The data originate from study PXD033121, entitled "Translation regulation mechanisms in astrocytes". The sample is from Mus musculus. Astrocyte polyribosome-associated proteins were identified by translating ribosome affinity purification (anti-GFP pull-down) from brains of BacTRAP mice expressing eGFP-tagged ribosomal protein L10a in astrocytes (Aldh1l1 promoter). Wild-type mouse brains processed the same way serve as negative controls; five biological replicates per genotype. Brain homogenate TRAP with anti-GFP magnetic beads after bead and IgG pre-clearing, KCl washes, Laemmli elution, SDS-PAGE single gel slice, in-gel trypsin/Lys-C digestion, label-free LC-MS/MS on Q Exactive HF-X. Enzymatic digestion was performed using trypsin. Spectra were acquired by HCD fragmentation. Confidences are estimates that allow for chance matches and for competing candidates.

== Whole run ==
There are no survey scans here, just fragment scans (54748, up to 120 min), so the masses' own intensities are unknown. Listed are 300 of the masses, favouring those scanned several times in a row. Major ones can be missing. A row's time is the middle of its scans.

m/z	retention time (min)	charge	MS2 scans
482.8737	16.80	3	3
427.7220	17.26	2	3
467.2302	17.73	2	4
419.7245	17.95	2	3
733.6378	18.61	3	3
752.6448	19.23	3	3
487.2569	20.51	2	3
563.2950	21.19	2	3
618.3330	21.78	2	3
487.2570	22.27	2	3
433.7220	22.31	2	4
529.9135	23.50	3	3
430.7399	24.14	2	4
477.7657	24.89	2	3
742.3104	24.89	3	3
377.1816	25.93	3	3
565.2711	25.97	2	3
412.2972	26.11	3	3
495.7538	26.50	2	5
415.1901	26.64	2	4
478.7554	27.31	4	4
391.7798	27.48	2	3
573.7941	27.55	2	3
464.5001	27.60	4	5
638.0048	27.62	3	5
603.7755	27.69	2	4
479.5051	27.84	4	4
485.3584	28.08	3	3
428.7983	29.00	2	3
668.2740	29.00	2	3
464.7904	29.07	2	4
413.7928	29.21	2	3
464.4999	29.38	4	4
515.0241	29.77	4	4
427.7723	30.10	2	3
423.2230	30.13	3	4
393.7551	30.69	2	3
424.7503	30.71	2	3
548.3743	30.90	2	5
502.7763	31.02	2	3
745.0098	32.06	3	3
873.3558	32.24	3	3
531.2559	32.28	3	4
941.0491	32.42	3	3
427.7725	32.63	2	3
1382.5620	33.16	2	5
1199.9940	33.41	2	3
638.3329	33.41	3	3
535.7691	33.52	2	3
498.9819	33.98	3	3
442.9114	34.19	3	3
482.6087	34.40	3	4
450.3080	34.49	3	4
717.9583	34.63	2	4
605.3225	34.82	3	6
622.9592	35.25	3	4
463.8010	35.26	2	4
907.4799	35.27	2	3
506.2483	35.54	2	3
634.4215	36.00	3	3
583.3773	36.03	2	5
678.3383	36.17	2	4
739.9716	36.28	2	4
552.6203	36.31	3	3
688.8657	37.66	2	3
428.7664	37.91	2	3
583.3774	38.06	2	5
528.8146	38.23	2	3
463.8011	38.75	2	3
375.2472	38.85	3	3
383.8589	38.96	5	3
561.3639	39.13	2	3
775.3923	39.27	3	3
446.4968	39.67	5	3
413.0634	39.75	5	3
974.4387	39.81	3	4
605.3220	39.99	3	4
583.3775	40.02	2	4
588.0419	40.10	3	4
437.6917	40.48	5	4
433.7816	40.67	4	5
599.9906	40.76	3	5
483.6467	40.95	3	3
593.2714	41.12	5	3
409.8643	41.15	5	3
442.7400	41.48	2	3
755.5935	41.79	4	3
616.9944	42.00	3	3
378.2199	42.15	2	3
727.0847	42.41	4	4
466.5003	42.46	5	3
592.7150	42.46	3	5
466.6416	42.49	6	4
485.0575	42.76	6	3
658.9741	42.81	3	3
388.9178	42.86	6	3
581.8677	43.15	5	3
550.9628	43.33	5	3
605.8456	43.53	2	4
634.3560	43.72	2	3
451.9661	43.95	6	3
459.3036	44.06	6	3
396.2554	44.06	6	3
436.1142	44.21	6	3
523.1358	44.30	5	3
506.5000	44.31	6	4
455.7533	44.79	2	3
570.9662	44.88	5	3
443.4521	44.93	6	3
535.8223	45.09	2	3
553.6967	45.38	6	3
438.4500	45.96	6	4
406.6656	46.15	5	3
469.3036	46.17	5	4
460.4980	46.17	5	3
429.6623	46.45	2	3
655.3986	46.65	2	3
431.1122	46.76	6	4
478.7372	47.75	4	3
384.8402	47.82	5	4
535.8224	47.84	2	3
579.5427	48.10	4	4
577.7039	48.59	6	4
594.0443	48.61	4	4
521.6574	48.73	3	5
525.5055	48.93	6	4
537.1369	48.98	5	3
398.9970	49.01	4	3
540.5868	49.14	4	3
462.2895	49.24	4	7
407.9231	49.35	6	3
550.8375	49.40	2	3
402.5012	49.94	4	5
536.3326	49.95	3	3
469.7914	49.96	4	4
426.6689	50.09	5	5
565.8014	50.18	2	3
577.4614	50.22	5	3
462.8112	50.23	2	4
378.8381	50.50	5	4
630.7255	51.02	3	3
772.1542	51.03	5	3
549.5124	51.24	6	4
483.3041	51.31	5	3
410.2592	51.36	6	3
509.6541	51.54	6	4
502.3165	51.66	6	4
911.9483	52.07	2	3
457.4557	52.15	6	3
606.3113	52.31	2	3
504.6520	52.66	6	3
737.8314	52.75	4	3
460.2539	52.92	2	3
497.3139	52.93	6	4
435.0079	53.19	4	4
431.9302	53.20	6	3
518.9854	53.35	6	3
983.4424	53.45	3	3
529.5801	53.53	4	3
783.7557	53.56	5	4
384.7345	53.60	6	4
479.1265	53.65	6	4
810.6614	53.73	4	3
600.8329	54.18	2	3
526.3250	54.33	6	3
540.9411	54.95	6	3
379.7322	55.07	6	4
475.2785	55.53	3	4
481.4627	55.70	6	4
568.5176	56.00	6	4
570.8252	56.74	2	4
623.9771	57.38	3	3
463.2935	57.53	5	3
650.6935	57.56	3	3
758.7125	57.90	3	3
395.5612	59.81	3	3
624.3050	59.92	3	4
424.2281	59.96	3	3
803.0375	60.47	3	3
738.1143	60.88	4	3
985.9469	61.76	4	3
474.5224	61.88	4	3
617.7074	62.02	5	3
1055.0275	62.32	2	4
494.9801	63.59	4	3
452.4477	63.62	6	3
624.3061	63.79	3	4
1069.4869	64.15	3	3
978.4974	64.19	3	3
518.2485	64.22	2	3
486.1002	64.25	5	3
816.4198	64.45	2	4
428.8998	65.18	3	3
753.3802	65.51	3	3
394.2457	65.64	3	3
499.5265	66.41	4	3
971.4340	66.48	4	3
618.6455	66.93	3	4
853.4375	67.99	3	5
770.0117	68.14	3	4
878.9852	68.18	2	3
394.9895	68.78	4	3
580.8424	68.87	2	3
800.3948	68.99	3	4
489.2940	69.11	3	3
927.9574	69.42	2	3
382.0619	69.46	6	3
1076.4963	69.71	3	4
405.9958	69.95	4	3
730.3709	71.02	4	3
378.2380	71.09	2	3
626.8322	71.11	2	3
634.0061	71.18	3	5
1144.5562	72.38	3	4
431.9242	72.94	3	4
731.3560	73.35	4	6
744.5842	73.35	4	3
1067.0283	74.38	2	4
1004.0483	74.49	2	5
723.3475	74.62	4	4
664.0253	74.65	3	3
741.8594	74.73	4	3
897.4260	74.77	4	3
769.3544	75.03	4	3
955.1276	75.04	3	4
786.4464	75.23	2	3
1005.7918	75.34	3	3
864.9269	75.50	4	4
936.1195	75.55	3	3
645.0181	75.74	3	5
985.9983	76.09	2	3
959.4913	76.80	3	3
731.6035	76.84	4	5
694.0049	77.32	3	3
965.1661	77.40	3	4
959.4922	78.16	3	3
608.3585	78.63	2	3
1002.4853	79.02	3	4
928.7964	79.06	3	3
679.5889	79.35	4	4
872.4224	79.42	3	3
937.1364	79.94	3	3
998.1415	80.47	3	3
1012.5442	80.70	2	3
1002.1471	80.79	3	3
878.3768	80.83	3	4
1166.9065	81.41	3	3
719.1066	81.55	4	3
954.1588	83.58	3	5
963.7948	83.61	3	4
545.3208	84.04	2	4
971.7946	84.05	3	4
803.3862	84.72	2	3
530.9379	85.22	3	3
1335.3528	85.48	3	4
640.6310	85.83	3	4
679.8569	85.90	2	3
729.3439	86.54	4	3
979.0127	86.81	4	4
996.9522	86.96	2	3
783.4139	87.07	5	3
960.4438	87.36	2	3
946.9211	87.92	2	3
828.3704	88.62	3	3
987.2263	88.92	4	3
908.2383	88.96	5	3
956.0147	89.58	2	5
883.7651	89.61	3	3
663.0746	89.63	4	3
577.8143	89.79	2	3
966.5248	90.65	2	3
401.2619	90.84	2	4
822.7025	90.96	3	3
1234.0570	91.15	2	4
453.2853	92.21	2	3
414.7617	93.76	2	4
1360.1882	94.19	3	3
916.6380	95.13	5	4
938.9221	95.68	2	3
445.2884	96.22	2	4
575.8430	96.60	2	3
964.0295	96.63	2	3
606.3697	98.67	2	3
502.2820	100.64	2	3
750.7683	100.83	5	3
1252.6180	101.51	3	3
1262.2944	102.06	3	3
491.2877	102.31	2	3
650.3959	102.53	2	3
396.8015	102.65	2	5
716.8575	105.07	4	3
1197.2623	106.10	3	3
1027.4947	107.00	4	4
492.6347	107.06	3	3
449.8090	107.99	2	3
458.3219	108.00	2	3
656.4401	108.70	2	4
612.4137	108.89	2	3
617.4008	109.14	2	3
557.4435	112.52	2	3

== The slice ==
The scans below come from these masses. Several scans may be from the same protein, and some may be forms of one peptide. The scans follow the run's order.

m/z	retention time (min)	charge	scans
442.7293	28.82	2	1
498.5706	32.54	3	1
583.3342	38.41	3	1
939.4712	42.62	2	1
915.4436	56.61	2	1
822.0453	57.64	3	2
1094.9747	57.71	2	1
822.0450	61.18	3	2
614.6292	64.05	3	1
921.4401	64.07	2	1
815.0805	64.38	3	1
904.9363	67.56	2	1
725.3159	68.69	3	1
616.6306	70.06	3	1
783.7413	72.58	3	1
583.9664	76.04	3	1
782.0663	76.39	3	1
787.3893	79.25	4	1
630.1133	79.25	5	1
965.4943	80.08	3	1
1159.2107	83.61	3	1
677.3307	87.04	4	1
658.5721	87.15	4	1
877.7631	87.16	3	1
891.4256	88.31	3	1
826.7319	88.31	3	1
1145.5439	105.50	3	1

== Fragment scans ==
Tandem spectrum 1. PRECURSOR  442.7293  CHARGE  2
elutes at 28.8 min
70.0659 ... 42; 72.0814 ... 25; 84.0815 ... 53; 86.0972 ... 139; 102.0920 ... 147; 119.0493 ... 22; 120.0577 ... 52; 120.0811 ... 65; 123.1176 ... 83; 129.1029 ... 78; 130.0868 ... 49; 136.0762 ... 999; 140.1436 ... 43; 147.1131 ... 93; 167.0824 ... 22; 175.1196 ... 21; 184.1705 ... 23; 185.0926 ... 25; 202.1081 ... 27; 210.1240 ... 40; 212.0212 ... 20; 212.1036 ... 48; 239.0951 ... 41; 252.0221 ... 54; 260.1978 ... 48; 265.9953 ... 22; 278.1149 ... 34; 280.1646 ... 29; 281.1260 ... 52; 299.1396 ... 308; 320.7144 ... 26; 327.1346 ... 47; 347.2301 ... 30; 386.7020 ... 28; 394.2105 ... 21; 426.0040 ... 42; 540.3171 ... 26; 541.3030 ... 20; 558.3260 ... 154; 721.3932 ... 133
Candidate: YYNPSLK
Reliability: 95%
From: Immunoglobulin heavy variable V8-5 (Ighv8-5, A0A0A6YY60)
Fragment assignments: 70.0659 imm(P); 84.0815 imm(K-NH3); 86.0972 imm(L/I); 129.1029 y(1)-H2O; 130.0868 y(1)-NH3; 136.0762 imm(Y); 147.1131 y(1); 167.0824 internal PS-H2O; 185.0926 internal PS; 212.1036 internal NP; 260.1978 y(2); 278.1149 internal YN; 299.1396 a(2); 327.1346 b(2); 347.2301 y(3); 540.3171 y(5)-H2O; 541.3030 y(5)-NH3; 558.3260 y(5); 721.3932 y(6)

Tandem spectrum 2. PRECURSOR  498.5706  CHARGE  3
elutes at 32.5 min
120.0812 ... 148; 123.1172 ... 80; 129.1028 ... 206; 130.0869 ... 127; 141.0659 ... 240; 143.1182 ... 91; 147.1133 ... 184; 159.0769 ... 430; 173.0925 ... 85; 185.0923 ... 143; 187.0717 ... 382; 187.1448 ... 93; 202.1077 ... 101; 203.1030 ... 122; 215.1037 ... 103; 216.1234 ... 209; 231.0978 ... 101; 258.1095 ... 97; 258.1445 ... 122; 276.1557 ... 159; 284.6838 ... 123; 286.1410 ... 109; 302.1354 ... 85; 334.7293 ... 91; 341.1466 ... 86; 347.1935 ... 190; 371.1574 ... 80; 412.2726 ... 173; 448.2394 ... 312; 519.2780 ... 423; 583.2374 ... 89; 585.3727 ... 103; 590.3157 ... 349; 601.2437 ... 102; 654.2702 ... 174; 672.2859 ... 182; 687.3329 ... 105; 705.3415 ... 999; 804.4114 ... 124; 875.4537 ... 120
Candidate: GETTTEAVDAATAEK
Reliability: 99%
From: Immunoglobulin G-binding protein G (spg, P06654, Streptococcus sp.), a common contaminant
Fragment assignments: 129.1028 y(1)-H2O; 130.0869 y(1)-NH3; 147.1133 y(1); 159.0769 a(2); 173.0925 internal AT; 185.0923 internal TT-H2O; 187.0717 b(2); 203.1030 internal TT; 215.1037 internal VD; 231.0978 internal ET; 258.1095 internal DAA; 258.1445 y(2)-H2O; 276.1557 y(2); 286.1410 internal AVD; 302.1354 internal TEA; 347.1935 y(3); 371.1574 b(4)-H2O; 448.2394 y(4); 519.2780 y(5); 590.3157 y(6); 601.2437 b(6)-H2O; 672.2859 b(7)-H2O; 687.3329 y(7)-H2O; 705.3415 y(7); 804.4114 y(8); 875.4537 y(9)

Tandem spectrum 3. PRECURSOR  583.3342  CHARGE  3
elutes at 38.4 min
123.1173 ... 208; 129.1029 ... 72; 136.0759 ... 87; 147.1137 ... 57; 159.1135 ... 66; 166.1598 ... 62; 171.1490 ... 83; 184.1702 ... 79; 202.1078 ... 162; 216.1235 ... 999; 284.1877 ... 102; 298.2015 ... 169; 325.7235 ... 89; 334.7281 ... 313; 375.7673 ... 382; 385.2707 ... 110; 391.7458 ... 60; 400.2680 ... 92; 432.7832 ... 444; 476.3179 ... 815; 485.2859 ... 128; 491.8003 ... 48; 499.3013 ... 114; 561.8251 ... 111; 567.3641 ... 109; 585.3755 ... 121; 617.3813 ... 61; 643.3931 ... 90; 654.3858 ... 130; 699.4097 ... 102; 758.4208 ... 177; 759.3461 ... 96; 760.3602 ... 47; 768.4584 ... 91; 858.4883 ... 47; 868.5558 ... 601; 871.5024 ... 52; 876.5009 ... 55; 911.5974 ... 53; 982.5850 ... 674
Candidate: RLIYAASTLDSGVPKR picked at isotope +1
Reliability: 90%
From: Immunoglobulin kappa chain variable 9-124 (Igkv9-124, A0A0G2JDR3)
Fragment assignments: 136.0759 imm(Y); 400.2680 y(3); 617.3813 b(5); 643.3931 y(6); 758.4208 y(7); 858.4883 b(8)-H2O; 871.5024 y(8); 876.5009 b(8)

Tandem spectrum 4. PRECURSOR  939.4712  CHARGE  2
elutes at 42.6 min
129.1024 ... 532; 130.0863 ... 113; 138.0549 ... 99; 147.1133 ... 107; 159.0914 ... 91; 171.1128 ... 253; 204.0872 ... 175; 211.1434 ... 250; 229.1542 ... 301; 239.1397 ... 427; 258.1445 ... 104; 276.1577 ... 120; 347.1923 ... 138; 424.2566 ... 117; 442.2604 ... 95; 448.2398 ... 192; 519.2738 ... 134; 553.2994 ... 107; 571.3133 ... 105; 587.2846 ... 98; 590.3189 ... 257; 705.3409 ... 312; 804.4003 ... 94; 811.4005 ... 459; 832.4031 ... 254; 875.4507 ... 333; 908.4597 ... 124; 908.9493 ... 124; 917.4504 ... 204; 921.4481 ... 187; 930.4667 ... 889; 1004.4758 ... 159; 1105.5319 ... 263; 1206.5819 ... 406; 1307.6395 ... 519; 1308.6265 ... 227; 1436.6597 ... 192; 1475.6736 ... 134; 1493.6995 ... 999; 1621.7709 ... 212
Compared with scan 2, the neutral mass is about 384.24 Da heavier. The peaks in common include scan 2's y(2), y(3), y(4), y(5), y(6), y(7), y(8) and y(9). Shifted by that mass: scan 2's b(2) to 571.3133 (b(5) here).
Candidate: (ac)-TLKGETTTEAVDAATAEK
Reliability: 90%
From: Immunoglobulin G-binding protein G (spg, P06654, Streptococcus sp.), a common contaminant
Fragment assignments: 129.1024 y(1)-H2O; 130.0863 y(1)-NH3; 147.1133 y(1); 171.1128 internal AV; 229.1542 a(2); 239.1397 b(2)-H2O; 258.1445 y(2)-H2O; 276.1577 y(2); 347.1923 y(3); 424.2566 b(4)-H2O; 442.2604 b(4); 448.2398 y(4); 519.2738 y(5); 553.2994 b(5)-H2O; 571.3133 b(5); 590.3189 y(6); 705.3409 y(7); 804.4003 y(8); 811.4005 y(16) 2+; 875.4507 y(9); 930.4667 prec-H2O 2+; 1004.4758 y(10); 1105.5319 y(11); 1206.5819 y(12); 1307.6395 y(13); 1436.6597 y(14); 1475.6736 y(15)-H2O; 1493.6995 y(15); 1621.7709 y(16)

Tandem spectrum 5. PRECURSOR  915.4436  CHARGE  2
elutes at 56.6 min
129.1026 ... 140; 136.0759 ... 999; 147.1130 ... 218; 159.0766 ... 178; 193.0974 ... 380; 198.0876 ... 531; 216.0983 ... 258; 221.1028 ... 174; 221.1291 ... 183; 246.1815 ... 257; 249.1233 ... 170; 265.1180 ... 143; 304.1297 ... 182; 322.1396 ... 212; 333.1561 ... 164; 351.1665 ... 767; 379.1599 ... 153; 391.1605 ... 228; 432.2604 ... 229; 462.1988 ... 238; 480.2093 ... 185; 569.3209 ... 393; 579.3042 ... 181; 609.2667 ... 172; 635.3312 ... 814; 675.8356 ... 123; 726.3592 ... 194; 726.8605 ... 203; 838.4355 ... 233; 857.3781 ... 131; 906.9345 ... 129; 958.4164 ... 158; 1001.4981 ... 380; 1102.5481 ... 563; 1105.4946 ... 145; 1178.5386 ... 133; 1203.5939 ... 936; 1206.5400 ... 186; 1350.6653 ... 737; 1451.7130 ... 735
Candidate: ASGYTFTD(-h2o)HWIHWVK
Reliability: 80%
From: B cell antigen receptor (A2N1N0), if the peptide is right
Fragment assignments: 129.1026 y(1)-H2O; 136.0759 imm(Y); 147.1130 y(1); 159.0766 b(2); 198.0876 b(3)-H2O; 216.0983 b(3); 221.1291 internal TF-CO; 246.1815 y(2); 249.1233 internal TF; 265.1180 internal YT; 304.1297 internal GYT-H2O; 322.1396 internal GYT; 351.1665 a(4); 379.1599 b(4); 432.2604 y(3); 462.1988 b(5)-H2O; 480.2093 b(5); 569.3209 y(4); 609.2667 b(6)-H2O; 675.8356 y(10) 2+; 726.3592 y(11) 2+; 726.8605 y(11) 2+ isotope; 906.9345 prec-NH3 2+; 1102.5481 y(8); 1203.5939 y(9); 1350.6653 y(10); 1451.7130 y(11)

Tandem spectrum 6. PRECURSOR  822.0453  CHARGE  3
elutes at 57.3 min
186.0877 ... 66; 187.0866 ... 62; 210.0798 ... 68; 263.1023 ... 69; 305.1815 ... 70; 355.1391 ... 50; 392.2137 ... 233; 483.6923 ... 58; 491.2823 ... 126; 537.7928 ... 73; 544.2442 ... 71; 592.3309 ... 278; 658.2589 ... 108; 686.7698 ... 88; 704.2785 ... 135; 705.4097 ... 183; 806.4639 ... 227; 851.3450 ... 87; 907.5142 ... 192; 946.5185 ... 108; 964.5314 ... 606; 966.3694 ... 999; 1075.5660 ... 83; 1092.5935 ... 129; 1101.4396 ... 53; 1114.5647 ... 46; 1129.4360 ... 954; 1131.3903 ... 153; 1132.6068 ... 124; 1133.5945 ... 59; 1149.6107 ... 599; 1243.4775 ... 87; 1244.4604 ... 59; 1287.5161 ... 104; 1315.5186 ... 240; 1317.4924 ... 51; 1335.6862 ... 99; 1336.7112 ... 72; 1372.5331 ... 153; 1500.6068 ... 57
Candidate: unidentified

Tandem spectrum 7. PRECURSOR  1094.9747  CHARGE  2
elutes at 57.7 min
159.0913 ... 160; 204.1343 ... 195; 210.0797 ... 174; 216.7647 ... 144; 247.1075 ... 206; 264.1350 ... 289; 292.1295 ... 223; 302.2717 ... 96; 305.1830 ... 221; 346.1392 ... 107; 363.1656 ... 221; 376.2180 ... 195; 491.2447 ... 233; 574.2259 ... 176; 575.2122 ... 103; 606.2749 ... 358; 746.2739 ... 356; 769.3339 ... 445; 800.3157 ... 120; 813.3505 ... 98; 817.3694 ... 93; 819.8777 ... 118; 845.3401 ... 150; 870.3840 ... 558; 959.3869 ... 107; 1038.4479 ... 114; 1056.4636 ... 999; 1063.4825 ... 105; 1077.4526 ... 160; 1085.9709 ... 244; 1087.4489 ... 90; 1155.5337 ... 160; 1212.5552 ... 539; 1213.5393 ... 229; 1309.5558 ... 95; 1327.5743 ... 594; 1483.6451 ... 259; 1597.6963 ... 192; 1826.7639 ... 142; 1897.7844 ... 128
Candidate: none found

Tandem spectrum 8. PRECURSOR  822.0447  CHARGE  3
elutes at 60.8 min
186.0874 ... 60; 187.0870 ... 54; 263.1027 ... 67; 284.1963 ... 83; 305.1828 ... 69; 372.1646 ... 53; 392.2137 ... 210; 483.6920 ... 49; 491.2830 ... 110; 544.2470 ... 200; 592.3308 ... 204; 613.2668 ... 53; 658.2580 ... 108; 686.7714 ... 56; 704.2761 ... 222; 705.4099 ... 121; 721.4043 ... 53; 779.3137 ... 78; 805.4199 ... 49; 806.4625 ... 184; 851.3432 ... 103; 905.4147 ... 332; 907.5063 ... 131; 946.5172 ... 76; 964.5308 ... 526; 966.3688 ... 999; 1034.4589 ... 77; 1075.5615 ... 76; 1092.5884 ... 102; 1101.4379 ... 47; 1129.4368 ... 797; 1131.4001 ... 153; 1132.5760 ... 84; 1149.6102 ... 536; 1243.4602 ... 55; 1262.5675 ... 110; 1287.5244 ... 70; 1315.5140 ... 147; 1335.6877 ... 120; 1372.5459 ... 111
Candidate: no confident match

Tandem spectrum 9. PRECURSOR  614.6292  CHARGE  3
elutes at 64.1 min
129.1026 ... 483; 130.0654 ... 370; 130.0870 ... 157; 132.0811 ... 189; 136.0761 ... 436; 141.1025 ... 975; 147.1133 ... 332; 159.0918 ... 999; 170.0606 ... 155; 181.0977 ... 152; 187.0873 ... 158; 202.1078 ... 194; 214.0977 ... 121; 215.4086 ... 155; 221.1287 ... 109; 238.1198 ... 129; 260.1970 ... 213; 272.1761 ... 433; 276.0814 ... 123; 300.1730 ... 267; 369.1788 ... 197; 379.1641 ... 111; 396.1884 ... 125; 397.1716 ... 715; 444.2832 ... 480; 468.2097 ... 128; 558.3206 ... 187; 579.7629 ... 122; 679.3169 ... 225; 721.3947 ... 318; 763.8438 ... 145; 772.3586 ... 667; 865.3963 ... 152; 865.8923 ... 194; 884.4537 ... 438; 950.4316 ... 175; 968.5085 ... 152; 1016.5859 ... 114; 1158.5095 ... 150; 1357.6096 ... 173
Relative to scan 1, the neutral mass is about 957.42 Da heavier. The peaks in common include that scan's y(1), y(2), y(5) and y(6).
Candidate: IWWNDDKYYNPSLK
Reliability: 90%
From: Immunoglobulin heavy variable V8-5 (Ighv8-5, A0A0A6YY60)
Fragment assignments: 129.1026 y(1)-H2O; 130.0870 y(1)-NH3; 136.0761 imm(Y); 147.1133 y(1); 159.0918 imm(W); 260.1970 y(2); 272.1761 a(2); 300.1730 b(2); 444.2832 y(4); 558.3206 y(5); 721.3947 y(6); 884.4537 y(7)

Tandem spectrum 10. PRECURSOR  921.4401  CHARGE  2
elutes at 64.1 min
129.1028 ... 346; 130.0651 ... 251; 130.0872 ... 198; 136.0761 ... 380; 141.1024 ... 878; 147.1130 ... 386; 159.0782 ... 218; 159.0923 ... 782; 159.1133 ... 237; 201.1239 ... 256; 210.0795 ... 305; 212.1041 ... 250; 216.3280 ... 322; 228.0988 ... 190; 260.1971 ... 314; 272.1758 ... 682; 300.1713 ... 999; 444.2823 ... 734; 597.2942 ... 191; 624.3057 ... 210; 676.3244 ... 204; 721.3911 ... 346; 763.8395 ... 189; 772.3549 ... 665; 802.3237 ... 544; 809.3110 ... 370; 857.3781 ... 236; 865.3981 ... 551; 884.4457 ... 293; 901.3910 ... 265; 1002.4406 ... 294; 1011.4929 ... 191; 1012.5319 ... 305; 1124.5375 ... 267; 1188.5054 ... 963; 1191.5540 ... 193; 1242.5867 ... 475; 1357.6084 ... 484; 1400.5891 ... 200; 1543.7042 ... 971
Same neutral mass as scan 9, at another charge and at about the same time. Recurring here: that scan's b(2), y(1), y(2), y(4), y(6) and y(7).
Candidate: IWWNDDKYYNPSLK
Reliability: 90%
From: Immunoglobulin heavy variable V8-5 (Ighv8-5, A0A0A6YY60)
Fragment assignments: 129.1028 y(1)-H2O; 130.0872 y(1)-NH3; 136.0761 imm(Y); 147.1130 y(1); 159.0923 imm(W); 260.1971 y(2); 272.1758 a(2); 300.1713 b(2); 444.2823 y(4); 721.3911 y(6); 884.4457 y(7); 1242.5867 y(10)

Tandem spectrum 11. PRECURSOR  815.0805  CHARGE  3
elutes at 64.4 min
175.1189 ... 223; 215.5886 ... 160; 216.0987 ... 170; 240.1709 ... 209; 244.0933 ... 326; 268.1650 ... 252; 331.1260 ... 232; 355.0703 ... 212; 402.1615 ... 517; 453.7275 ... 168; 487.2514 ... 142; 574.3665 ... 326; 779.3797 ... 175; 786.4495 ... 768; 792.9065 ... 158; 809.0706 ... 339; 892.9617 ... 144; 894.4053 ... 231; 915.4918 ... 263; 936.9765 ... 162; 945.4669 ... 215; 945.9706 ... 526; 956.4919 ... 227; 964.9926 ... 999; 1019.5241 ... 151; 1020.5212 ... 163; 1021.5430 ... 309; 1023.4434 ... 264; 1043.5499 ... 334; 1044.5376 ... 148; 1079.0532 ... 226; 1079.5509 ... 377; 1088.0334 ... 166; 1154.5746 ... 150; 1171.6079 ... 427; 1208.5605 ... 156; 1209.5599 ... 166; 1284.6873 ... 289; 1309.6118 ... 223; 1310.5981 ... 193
Candidate: ASQDIGSSLNWLQQEPDGTIKR
Reliability: 99%
From: Immunoglobulin kappa chain variable 9-120 (Igkv9-120, P01639)
Fragment assignments: 175.1189 y(1); 216.0987 internal SQ; 244.0933 internal QD; 331.1260 internal SQD; 402.1615 b(4); 574.3665 y(5); 786.4495 y(7); 792.9065 y(13) 2+; 809.0706 prec-H2O 3+; 892.9617 y(15) 2+; 915.4918 y(8); 956.4919 y(17)-NH3 2+; 964.9926 y(17) 2+; 1021.5430 y(18) 2+; 1043.5499 y(9); 1079.0532 y(19) 2+; 1079.5509 y(19) 2+ isotope; 1154.5746 y(10)-NH3; 1171.6079 y(10); 1284.6873 y(11)

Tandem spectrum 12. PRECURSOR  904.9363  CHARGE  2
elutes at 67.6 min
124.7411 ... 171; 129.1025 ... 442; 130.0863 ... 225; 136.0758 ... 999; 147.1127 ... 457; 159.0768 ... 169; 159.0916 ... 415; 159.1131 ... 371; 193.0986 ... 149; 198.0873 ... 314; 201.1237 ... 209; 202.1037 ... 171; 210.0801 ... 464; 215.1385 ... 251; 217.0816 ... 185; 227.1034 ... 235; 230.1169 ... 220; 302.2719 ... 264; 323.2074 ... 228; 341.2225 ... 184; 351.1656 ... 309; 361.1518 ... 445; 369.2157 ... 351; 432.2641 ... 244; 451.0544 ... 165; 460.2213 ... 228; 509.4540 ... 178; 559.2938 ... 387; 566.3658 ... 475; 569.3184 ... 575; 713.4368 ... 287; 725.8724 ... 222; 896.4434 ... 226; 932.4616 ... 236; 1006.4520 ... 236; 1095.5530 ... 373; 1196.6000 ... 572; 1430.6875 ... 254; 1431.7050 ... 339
Candidate: ASGYSFTSYYIHWVK
Reliability: 99%
From: Immunoglobulin heavy variable 1-66 (Ighv1-66, A0A075B5X5)
Fragment assignments: 129.1025 y(1)-H2O; 130.0863 y(1)-NH3; 136.0758 imm(Y); 147.1127 y(1); 159.0768 b(2); 159.0916 imm(W); 198.0873 b(3)-H2O; 361.1518 b(4)-H2O; 432.2641 y(3); 569.3184 y(4); 1095.5530 y(8); 1196.6000 y(9); 1430.6875 y(11)

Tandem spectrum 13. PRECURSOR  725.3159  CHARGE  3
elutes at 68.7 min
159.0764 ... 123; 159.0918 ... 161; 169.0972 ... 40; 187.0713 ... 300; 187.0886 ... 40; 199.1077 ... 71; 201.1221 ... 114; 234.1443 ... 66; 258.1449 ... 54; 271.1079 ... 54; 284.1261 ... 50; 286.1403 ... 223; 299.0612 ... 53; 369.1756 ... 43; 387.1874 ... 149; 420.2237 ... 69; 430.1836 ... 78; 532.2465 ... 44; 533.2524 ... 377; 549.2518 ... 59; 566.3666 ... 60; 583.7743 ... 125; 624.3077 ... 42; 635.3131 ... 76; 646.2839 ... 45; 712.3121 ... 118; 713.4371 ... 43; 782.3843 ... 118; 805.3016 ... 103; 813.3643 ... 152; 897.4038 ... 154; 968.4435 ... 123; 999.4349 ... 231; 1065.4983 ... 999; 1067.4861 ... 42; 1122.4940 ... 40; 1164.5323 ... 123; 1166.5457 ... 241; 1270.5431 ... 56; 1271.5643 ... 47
Candidate: (ac)-QYANDNGVDGVWTYDDATK
Reliability: 35%
From: Immunoglobulin G-binding protein G (spg, P06654, Streptococcus sp.), a common contaminant, if the peptide is right
Fragment assignments: 159.0918 imm(W); 549.2518 y(5); 712.3121 y(6); 805.3016 b(7); 813.3643 y(7); 999.4349 y(8); 1270.5431 y(11)

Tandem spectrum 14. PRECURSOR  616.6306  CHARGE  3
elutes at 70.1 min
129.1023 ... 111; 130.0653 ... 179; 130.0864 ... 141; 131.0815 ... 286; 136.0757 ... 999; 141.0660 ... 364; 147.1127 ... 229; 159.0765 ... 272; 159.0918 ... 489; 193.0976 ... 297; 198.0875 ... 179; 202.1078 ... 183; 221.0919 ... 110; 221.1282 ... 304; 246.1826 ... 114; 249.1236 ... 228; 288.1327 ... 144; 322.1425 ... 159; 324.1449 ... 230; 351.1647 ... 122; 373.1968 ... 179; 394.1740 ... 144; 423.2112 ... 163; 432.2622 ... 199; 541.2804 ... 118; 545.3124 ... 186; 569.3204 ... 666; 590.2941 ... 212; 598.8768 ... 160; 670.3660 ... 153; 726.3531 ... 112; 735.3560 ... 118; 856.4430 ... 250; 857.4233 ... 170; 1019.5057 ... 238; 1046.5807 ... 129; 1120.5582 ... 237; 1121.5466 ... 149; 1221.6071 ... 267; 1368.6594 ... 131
Candidate: ASGYTFTDHWIHWVK
Reliability: 90%
From: B cell antigen receptor (A2N1N0)
Fragment assignments: 129.1023 y(1)-H2O; 130.0864 y(1)-NH3; 131.0815 a(2); 136.0757 imm(Y); 141.0660 b(2)-H2O; 147.1127 y(1); 159.0765 b(2); 159.0918 imm(W); 193.0976 internal GY-CO; 198.0875 b(3)-H2O; 221.0919 internal GY; 221.1282 internal TF-CO; 246.1826 y(2); 249.1236 internal TF; 324.1449 internal HW; 423.2112 internal HWV; 432.2622 y(3); 569.3204 y(4); 726.3531 y(11)-H2O 2+; 735.3560 y(11) 2+; 1120.5582 y(8); 1221.6071 y(9); 1368.6594 y(10)

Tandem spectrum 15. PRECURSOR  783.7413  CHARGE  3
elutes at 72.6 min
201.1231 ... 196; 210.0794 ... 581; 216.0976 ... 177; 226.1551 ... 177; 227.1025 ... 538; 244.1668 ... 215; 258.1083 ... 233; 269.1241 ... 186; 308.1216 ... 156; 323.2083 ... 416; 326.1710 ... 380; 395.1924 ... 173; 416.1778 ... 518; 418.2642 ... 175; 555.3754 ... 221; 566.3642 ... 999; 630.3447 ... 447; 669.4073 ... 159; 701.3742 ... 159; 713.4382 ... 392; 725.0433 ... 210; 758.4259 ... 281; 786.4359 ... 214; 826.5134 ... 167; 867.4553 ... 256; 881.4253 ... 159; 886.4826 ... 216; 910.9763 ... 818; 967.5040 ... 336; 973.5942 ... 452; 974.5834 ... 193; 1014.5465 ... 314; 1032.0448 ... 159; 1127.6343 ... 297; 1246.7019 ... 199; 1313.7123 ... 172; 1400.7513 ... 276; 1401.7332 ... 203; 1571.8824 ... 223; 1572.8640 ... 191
Candidate: ASQEISGYLSWLQQKPDGTIK
Reliability: 99%
From: Immunoglobulin kappa chain variable 9-124 (Igkv9-124, A0A0G2JDR3)
Fragment assignments: 201.1231 y(4)-NH3 2+; 269.1241 b(3)-H2O; 308.1216 internal SGY; 416.1778 b(4); 418.2642 y(4); 630.3447 y(6); 758.4259 y(7); 867.4553 y(15) 2+; 886.4826 y(8); 910.9763 y(16) 2+; 967.5040 y(17) 2+; 1014.5465 y(9); 1032.0448 y(18) 2+; 1127.6343 y(10); 1313.7123 y(11); 1400.7513 y(12)

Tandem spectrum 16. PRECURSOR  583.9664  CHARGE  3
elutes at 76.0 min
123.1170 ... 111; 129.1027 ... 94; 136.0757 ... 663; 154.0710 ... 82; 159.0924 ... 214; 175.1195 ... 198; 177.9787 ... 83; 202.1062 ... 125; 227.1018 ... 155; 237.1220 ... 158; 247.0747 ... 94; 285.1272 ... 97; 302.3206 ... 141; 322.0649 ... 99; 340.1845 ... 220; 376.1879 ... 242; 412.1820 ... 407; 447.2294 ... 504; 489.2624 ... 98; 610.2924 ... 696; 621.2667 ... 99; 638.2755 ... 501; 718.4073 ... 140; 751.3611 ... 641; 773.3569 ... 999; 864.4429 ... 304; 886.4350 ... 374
Candidate: YKGHTADLLDLSW(ox)SK
Reliability: 35%
From: WD repeat-containing protein 44 (Wdr44, Q6NVE8), if the peptide is right
Fragment assignments: 129.1027 y(1)-H2O; 136.0757 imm(Y); 159.0924 imm(W); 376.1879 y(6) 2+; 489.2624 y(8) 2+; 751.3611 y(6); 773.3569 b(7); 864.4429 y(7); 886.4350 b(8)

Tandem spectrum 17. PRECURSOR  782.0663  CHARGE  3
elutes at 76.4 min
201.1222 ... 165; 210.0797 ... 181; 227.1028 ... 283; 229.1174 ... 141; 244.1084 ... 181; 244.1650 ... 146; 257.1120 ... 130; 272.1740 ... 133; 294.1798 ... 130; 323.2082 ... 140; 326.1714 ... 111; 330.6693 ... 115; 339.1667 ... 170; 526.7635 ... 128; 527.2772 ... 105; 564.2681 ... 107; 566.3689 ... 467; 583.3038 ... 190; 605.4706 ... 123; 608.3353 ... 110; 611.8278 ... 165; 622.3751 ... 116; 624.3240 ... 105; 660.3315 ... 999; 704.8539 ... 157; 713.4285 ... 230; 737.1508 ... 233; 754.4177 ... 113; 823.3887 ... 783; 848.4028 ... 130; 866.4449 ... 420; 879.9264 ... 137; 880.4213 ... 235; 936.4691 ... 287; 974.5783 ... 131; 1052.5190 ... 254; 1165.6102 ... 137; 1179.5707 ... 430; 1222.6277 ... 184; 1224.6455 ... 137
Candidate: QRPGQGLEWIGWIYPGSGNTK
Reliability: 90%
From: Immunoglobulin heavy variable 1-66 (Ighv1-66, A0A075B5X5)
Fragment assignments: 244.1084 internal GW; 330.6693 y(7) 2+; 526.7635 b(9) 2+; 583.3038 b(10) 2+; 611.8278 b(11) 2+; 624.3240 b(6); 660.3315 y(7); 704.8539 b(12) 2+; 823.3887 y(8); 866.4449 b(8); 880.4213 y(16)-H2O 2+; 936.4691 y(9); 1052.5190 b(9); 1165.6102 b(10); 1179.5707 y(11); 1222.6277 b(11)

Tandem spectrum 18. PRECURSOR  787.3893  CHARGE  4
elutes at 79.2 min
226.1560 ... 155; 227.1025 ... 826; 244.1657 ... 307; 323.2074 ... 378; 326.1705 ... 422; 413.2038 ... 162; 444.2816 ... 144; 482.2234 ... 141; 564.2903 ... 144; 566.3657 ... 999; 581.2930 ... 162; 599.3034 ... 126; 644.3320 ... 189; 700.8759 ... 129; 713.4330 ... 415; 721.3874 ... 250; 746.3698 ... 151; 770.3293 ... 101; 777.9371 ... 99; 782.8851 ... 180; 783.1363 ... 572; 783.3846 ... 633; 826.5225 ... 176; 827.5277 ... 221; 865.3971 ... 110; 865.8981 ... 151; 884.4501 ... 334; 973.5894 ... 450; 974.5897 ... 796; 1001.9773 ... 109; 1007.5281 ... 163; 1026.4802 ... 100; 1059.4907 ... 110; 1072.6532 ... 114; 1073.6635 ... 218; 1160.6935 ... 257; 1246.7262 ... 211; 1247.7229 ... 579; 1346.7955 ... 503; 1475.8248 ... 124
Candidate: QPSGKGLEWLAHIWWN(deam)DDKYYNPSLK
Reliability: 45%
Other contenders: Q(deam)PSGKGLEWLAHIWWNDDKYYNPSLK (5%)
The peaks do not settle the modification site.
From: Immunoglobulin heavy variable V8-5 (Ighv8-5, A0A0A6YY60), if the peptide is right
Fragment assignments (best match): 444.2816 y(4); 564.2903 y(9) 2+; 644.3320 b(12)-NH3 2+; 700.8759 b(13)-NH3 2+; 721.3874 y(6); 782.8851 prec-H2O 4+; 783.1363 prec-NH3 4+; 783.3846 prec-NH3 4+ isotope; 865.3971 y(13) 2+; 865.8981 y(13) 2+ isotope; 884.4501 y(7); 1001.9773 b(17)-NH3 2+; 1059.4907 b(18)-NH3 2+

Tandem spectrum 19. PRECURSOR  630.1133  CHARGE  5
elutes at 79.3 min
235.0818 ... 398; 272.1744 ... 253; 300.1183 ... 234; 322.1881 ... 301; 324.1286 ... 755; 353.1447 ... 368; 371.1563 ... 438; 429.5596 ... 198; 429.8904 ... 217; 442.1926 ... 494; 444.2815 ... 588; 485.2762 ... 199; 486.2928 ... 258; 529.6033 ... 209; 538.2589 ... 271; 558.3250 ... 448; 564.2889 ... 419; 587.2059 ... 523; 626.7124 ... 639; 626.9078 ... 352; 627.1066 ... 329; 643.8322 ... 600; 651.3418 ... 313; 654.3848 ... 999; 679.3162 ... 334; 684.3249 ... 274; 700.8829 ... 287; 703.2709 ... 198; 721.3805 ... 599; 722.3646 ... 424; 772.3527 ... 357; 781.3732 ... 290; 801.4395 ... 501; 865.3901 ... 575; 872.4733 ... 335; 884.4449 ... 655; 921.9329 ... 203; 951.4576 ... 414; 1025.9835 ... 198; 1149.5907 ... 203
Compared with scan 9, this peptide measures about 1304.66 Da heavier. Shared peaks include scan 9's y(4), y(5), y(6) and y(7).
Candidate: QPSGKGLEWLAHIWWN(deam)DDKYYNPSLK
Reliability: 85%
From: Immunoglobulin heavy variable V8-5 (Ighv8-5, A0A0A6YY60)
Fragment assignments: 322.1881 internal LAH; 353.1447 b(4)-NH3; 444.2815 y(4); 538.2589 b(6)-NH3; 558.3250 y(5); 564.2889 y(9) 2+; 626.7124 prec-NH3 5+; 626.9078 prec-NH3 5+ isotope; 627.1066 prec-NH3 5+ 2nd isotope; 643.8322 b(12)-H2O 2+; 651.3418 b(7)-NH3; 679.3162 y(11) 2+; 684.3249 y(16) 3+; 721.3805 y(6); 772.3527 y(12) 2+; 865.3901 y(13) 2+; 884.4449 y(7); 921.9329 y(14) 2+; 1025.9835 y(16) 2+; 1149.5907 b(11)-H2O

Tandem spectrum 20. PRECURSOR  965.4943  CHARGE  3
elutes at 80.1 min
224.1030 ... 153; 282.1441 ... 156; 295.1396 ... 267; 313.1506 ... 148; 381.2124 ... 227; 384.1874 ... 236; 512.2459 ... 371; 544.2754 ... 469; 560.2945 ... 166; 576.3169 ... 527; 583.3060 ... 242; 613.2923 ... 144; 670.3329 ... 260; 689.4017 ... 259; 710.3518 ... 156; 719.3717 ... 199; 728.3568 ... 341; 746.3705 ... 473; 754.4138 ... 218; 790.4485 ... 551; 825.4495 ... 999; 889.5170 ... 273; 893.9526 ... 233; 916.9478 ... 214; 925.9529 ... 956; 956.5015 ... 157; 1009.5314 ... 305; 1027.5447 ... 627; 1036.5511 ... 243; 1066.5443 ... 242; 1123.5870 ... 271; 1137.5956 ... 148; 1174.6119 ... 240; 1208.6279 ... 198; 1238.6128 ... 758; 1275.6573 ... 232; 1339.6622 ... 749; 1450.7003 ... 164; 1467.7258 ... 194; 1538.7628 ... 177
Candidate: (fo)-ANIRNMSVIAHVDHGKSTLTDSLVC(cam)K
Reliability: 20%
Other contenders: ANIRNMS(fo)VIAHVDHGKSTLTDSLVC(cam)K (5%)
The peaks do not settle the modification site.
From: Elongation factor 2 (Eef2, P58252), if the peptide is right
Fragment assignments (best match): 710.3518 b(6)-H2O; 728.3568 b(6); 925.9529 y(17)-NH3 2+; 1009.5314 b(9)-H2O; 1027.5447 b(9); 1036.5511 y(9); 1123.5870 y(10); 1275.6573 y(23)-H2O 2+

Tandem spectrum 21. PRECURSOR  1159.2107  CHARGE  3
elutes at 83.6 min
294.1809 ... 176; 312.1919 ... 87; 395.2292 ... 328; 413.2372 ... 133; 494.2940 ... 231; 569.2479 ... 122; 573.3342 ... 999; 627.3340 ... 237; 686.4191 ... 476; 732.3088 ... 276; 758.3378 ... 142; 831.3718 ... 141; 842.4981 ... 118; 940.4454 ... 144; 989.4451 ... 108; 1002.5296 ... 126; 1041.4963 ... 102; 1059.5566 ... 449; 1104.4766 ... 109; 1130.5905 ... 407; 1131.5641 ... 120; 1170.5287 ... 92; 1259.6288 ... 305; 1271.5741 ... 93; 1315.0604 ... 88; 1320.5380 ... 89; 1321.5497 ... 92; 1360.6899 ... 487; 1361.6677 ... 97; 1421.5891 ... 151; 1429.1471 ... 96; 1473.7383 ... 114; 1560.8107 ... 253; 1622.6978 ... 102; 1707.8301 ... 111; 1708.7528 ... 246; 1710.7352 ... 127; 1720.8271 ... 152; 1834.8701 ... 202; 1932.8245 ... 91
Candidate: (+26)-ATLTVDKSSSTVYM(ox)QLSSLTSEDSAVYYC(cam)AR
Reliability: 40%
From: B cell antigen receptor (A2N1N0), if the peptide is right
Fragment assignments: 294.1809 b(3)-H2O; 312.1919 b(3); 395.2292 b(4)-H2O; 413.2372 b(4); 494.2940 b(5)-H2O; 569.2479 y(4); 627.3340 b(6); 732.3088 y(5); 831.3718 y(6); 989.4451 y(8); 1104.4766 y(9); 1320.5380 y(11); 1321.5497 y(11) isotope; 1361.6677 b(13)-H2O; 1421.5891 y(12); 1708.7528 y(15); 1932.8245 y(17)-NH3

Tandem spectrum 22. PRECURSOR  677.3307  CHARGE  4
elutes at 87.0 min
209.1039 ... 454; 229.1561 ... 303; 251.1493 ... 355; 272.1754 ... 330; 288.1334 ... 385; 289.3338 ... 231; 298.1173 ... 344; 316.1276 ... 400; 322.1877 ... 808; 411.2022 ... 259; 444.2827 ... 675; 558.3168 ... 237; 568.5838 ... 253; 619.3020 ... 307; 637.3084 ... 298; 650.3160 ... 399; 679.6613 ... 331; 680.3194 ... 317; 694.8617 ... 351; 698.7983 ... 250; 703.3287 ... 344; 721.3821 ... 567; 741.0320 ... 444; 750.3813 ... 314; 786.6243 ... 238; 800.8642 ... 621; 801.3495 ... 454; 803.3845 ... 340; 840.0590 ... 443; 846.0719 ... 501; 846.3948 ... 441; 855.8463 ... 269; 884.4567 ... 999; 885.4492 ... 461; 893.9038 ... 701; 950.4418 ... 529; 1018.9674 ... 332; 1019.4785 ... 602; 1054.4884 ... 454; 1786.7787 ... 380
Against scan 9, this peptide measures about 864.43 Da heavier. Shared peaks include that scan's y(4), y(5), y(6) and y(7).
Candidate: GLEWLAHIWWNDDK(cm)YYNPSLK
Reliability: 70%
From: Immunoglobulin heavy variable V8-5 (Ighv8-5, A0A0A6YY60), if the peptide is right
Fragment assignments: 209.1039 internal AH; 251.1493 internal HI; 288.1334 internal EW-CO; 298.1173 internal EW-H2O; 316.1276 internal EW; 322.1877 internal LAH; 444.2827 y(4); 558.3168 y(5); 679.6613 y(15) 3+; 694.8617 b(11)-H2O 2+; 703.3287 y(16) 3+; 721.3821 y(6); 741.0320 y(17) 3+; 800.8642 y(12) 2+; 846.0719 y(19) 3+; 884.4567 y(7); 893.9038 y(13) 2+; 950.4418 y(14) 2+; 1018.9674 y(15) 2+; 1054.4884 y(16) 2+; 1786.7787 y(13)

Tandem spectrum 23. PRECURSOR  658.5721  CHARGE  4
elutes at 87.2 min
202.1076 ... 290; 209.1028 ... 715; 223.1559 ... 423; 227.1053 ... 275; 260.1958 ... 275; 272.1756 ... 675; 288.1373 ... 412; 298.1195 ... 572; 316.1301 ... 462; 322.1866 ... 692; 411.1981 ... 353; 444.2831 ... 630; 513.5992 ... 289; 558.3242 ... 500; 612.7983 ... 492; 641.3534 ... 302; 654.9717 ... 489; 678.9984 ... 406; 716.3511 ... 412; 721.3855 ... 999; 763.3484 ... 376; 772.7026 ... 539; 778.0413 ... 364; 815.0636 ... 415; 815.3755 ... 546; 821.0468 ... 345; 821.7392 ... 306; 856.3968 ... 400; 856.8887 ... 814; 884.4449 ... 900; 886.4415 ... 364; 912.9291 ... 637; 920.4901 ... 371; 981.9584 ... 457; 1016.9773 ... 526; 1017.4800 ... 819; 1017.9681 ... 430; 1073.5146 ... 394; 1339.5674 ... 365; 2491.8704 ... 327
Against scan 9, the neutral mass is about 789.39 Da heavier. The peaks in common include scan 9's y(2), y(4), y(5), y(6) and y(7).
Candidate: GLEWLAHIWWN(-nh3)DDKYYNPSLK
Reliability: 70%
From: Immunoglobulin heavy variable V8-5 (Ighv8-5, A0A0A6YY60), if the peptide is right
Fragment assignments: 260.1958 y(2); 322.1866 internal LAH; 444.2831 y(4); 558.3242 y(5); 612.7983 y(10)-H2O 2+; 721.3855 y(6); 763.3484 y(12) 2+; 778.0413 y(18) 3+; 821.0468 y(19) 3+; 856.3968 y(13) 2+; 884.4449 y(7); 912.9291 y(14) 2+; 920.4901 b(8); 1016.9773 y(16) 2+; 1017.4800 y(16) 2+ isotope; 1073.5146 y(17) 2+

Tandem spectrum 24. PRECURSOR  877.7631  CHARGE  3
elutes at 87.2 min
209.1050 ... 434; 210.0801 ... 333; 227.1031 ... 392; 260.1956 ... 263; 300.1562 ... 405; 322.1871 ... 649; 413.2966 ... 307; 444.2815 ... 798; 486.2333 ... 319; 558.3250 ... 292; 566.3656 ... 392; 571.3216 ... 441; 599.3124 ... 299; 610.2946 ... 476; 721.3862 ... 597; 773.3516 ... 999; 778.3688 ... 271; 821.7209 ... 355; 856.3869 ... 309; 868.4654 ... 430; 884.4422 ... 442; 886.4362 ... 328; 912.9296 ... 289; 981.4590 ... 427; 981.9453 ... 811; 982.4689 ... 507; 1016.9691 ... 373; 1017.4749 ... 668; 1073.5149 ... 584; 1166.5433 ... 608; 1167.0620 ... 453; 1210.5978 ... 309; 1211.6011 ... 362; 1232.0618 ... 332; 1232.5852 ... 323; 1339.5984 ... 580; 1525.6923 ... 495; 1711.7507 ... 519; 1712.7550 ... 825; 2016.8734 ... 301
Against scan 9, this peptide measures about 789.40 Da heavier. The peaks in common include that scan's y(2), y(4), y(5), y(6) and y(7).
Candidate: GLEWLAHIWWN(-nh3)DDKYYNPSLK
Reliability: 70%
From: Immunoglobulin heavy variable V8-5 (Ighv8-5, A0A0A6YY60), if the peptide is right
Fragment assignments: 260.1956 y(2); 300.1562 b(3); 322.1871 internal LAH; 444.2815 y(4); 486.2333 b(4); 558.3250 y(5); 571.3216 a(5); 599.3124 b(5); 721.3862 y(6); 856.3869 y(13) 2+; 884.4422 y(7); 912.9296 y(14) 2+; 981.4590 y(15) 2+; 1016.9691 y(16) 2+; 1017.4749 y(16) 2+ isotope; 1073.5149 y(17) 2+; 1166.5433 y(18) 2+; 1339.5984 y(11); 1525.6923 y(12); 1711.7507 y(13); 1712.7550 y(13) isotope

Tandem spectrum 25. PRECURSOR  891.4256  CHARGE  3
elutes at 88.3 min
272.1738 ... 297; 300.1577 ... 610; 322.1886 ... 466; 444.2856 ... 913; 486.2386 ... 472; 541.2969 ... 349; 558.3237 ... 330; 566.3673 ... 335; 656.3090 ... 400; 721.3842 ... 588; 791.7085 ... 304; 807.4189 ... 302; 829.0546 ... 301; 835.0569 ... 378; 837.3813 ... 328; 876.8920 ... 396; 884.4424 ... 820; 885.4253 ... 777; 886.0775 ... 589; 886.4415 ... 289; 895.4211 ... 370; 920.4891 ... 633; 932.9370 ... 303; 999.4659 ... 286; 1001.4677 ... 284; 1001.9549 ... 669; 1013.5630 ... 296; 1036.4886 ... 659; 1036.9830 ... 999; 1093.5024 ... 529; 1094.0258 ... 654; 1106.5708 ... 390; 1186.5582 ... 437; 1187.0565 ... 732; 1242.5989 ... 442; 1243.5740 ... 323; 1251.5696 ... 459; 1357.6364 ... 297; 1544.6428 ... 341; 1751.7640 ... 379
Relative to scan 9, this peptide measures about 830.39 Da heavier. Recurring here: scan 9's y(4), y(5), y(6) and y(7).
Candidate: GLEWLAHIWWNDDKYYNPSLK, carrying an aluminium ion in place of three protons (+23.958 Da) at an undetermined site
Reliability: 90%
From: Immunoglobulin heavy variable V8-5 (Ighv8-5, A0A0A6YY60)
Fragment assignments: 300.1577 b(3); 322.1886 internal LAH; 444.2856 y(4); 486.2386 b(4); 541.2969 y(5)-NH3; 558.3237 y(5); 721.3842 y(6); 791.7085 y(18) 3+; 807.4189 b(7); 876.8920 y(13) 2+; 884.4424 y(7); 885.4253 prec-H2O 3+; 920.4891 b(8); 1001.9549 y(15) 2+; 1094.0258 y(17) 2+; 1106.5708 b(9); 1187.0565 y(18) 2+; 1251.5696 y(19) 2+

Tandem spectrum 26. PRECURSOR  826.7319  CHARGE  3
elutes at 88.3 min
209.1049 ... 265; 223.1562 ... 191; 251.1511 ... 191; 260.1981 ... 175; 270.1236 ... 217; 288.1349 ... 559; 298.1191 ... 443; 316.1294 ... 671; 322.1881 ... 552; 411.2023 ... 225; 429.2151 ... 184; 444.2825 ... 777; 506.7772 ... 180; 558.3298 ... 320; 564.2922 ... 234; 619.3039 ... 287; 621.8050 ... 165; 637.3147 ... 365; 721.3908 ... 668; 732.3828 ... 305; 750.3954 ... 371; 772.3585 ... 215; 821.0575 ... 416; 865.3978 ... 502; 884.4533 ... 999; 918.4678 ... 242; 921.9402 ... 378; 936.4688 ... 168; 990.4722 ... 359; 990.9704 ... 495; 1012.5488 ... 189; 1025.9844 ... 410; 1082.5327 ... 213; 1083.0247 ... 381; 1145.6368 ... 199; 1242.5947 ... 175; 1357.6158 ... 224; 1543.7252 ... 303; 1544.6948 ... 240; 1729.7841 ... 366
Compared with scan 9, the neutral mass is about 636.31 Da heavier. Recurring here: scan 9's y(2), y(4), y(5), y(6) and y(7). Shifted by that mass: scan 9's b(2) to 936.4688 (b(7) here).
Candidate: EWLAHIWWNDDKYYNPSLK
Reliability: 99%
From: Immunoglobulin heavy variable V8-5 (Ighv8-5, A0A0A6YY60)
Fragment assignments: 209.1049 internal AH; 223.1562 internal HI-CO; 251.1511 internal HI; 260.1981 y(2); 288.1349 a(2); 298.1191 b(2)-H2O; 316.1294 b(2); 322.1881 internal LAH; 411.2023 b(3)-H2O; 429.2151 b(3); 444.2825 y(4); 506.7772 y(8) 2+; 558.3298 y(5); 564.2922 y(9) 2+; 619.3039 b(5)-H2O; 621.8050 y(10) 2+; 637.3147 b(5); 721.3908 y(6); 732.3828 b(6)-H2O; 750.3954 b(6); 821.0575 prec-NH3 3+; 884.4533 y(7); 918.4678 b(7)-H2O; 936.4688 b(7); 1012.5488 y(8); 1242.5947 y(10)

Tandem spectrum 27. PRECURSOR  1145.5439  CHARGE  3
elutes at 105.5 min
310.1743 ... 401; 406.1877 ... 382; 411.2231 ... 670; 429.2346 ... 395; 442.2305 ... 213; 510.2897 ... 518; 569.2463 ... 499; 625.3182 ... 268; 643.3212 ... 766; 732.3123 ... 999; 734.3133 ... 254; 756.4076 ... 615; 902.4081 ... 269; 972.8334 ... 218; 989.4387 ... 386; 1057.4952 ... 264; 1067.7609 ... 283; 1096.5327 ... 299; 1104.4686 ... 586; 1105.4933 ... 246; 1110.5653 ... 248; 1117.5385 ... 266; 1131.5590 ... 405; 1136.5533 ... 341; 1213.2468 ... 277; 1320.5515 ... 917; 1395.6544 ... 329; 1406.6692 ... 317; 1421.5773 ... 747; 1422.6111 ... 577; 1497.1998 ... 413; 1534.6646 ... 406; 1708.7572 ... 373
Candidate: ATLTVDKSSSTVYMQLSSLTSEDSAVYYC(cam)AR picked at isotope +1
Reliability: 90%
From: B cell antigen receptor (A2N1N0)
Fragment assignments: 406.1877 y(3); 429.2346 internal LTVD; 569.2463 y(4); 732.3123 y(5); 902.4081 y(7); 989.4387 y(8); 1104.4686 y(9); 1320.5515 y(11); 1421.5773 y(12); 1534.6646 y(13); 1708.7572 y(15)

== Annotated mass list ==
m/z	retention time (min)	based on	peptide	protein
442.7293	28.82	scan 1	YYNPSLK	Ighv8-5
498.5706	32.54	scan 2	GETTTEAVDAATAEK	spg of Streptococcus sp., a contaminant
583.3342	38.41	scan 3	RLIYAASTLDSGVPKR picked at isotope +1	Igkv9-124
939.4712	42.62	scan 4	(ac)-TLKGETTTEAVDAATAEK	spg of Streptococcus sp., a contaminant
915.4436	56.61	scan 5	ASGYTFTD(-h2o)HWIHWVK (uncertain)	B cell antigen receptor (A2N1N0), if the peptide is right
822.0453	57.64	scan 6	unlabelled	-
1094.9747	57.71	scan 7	unlabelled	-
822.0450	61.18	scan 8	unlabelled	-
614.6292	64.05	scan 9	IWWNDDKYYNPSLK	Ighv8-5
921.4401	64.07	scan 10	IWWNDDKYYNPSLK	Ighv8-5
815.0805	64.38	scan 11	ASQDIGSSLNWLQQEPDGTIKR	Igkv9-120
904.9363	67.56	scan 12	ASGYSFTSYYIHWVK	Ighv1-66
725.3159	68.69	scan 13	(ac)-QYANDNGVDGVWTYDDATK (only a guess)	spg of Streptococcus sp., a contaminant, if the peptide is right
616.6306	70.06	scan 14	ASGYTFTDHWIHWVK	B cell antigen receptor (A2N1N0)
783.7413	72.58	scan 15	ASQEISGYLSWLQQKPDGTIK	Igkv9-124
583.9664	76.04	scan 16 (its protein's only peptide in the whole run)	YKGHTADLLDLSW(ox)SK (only a guess)	Wdr44, if the peptide is right (rests on one peptide)
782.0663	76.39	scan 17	QRPGQGLEWIGWIYPGSGNTK	Ighv1-66
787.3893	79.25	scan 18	QPSGKGLEWLAHIWWN(deam)DDKYYNPSLK (only a guess)	Ighv8-5, if the peptide is right
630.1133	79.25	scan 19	QPSGKGLEWLAHIWWN(deam)DDKYYNPSLK	Ighv8-5
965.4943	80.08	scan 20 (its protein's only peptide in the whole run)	(fo)-ANIRNMSVIAHVDHGKSTLTDSLVC(cam)K (only a guess)	Eef2, if the peptide is right (rests on one peptide)
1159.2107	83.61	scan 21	(+26)-ATLTVDKSSSTVYM(ox)QLSSLTSEDSAVYYC(cam)AR (only a guess)	B cell antigen receptor (A2N1N0), if the peptide is right
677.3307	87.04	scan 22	GLEWLAHIWWNDDK(cm)YYNPSLK (uncertain)	Ighv8-5, if the peptide is right
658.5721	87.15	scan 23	GLEWLAHIWWN(-nh3)DDKYYNPSLK (uncertain)	Ighv8-5, if the peptide is right
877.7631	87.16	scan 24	GLEWLAHIWWN(-nh3)DDKYYNPSLK (uncertain)	Ighv8-5, if the peptide is right
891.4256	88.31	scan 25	GLEWLAHIWWNDDKYYNPSLK, carrying an aluminium ion in place of three protons (+23.958 Da) at an undetermined site	Ighv8-5
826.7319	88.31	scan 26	EWLAHIWWNDDKYYNPSLK	Ighv8-5
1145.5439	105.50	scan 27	ATLTVDKSSSTVYMQLSSLTSEDSAVYYC(cam)AR picked at isotope +1	B cell antigen receptor (A2N1N0)

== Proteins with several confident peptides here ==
- Scans 1, 9, 10, 19, 25 and 26: 5 peptides of Immunoglobulin heavy variable V8-5 (Ighv8-5, A0A0A6YY60). These scans cover residues 60-85 of its 119 residues. Scans 18, 22, 23 and 24 may belong here too.
- Scans 2 and 4: 2 peptides of Immunoglobulin G-binding protein G (spg, P06654, Streptococcus sp.), a common contaminant. These scans cover residues 237-254 of its 448 residues. Scan 13 may belong here too.
- Scans 3 and 15: 2 peptides of Immunoglobulin kappa chain variable 9-124 (Igkv9-124, A0A0G2JDR3). These scans cover residues 47-83 of its 117 residues.
- Scans 12 and 17: 2 peptides of Immunoglobulin heavy variable 1-66 (Ighv1-66, A0A075B5X5). These scans cover residues 43-78 of its 117 residues.
- Scans 14 and 27: 2 peptides of B cell antigen receptor (A2N1N0). These scans cover residues 43-57 and 87-117 of its 150 residues. Scans 5 and 21 may belong here too.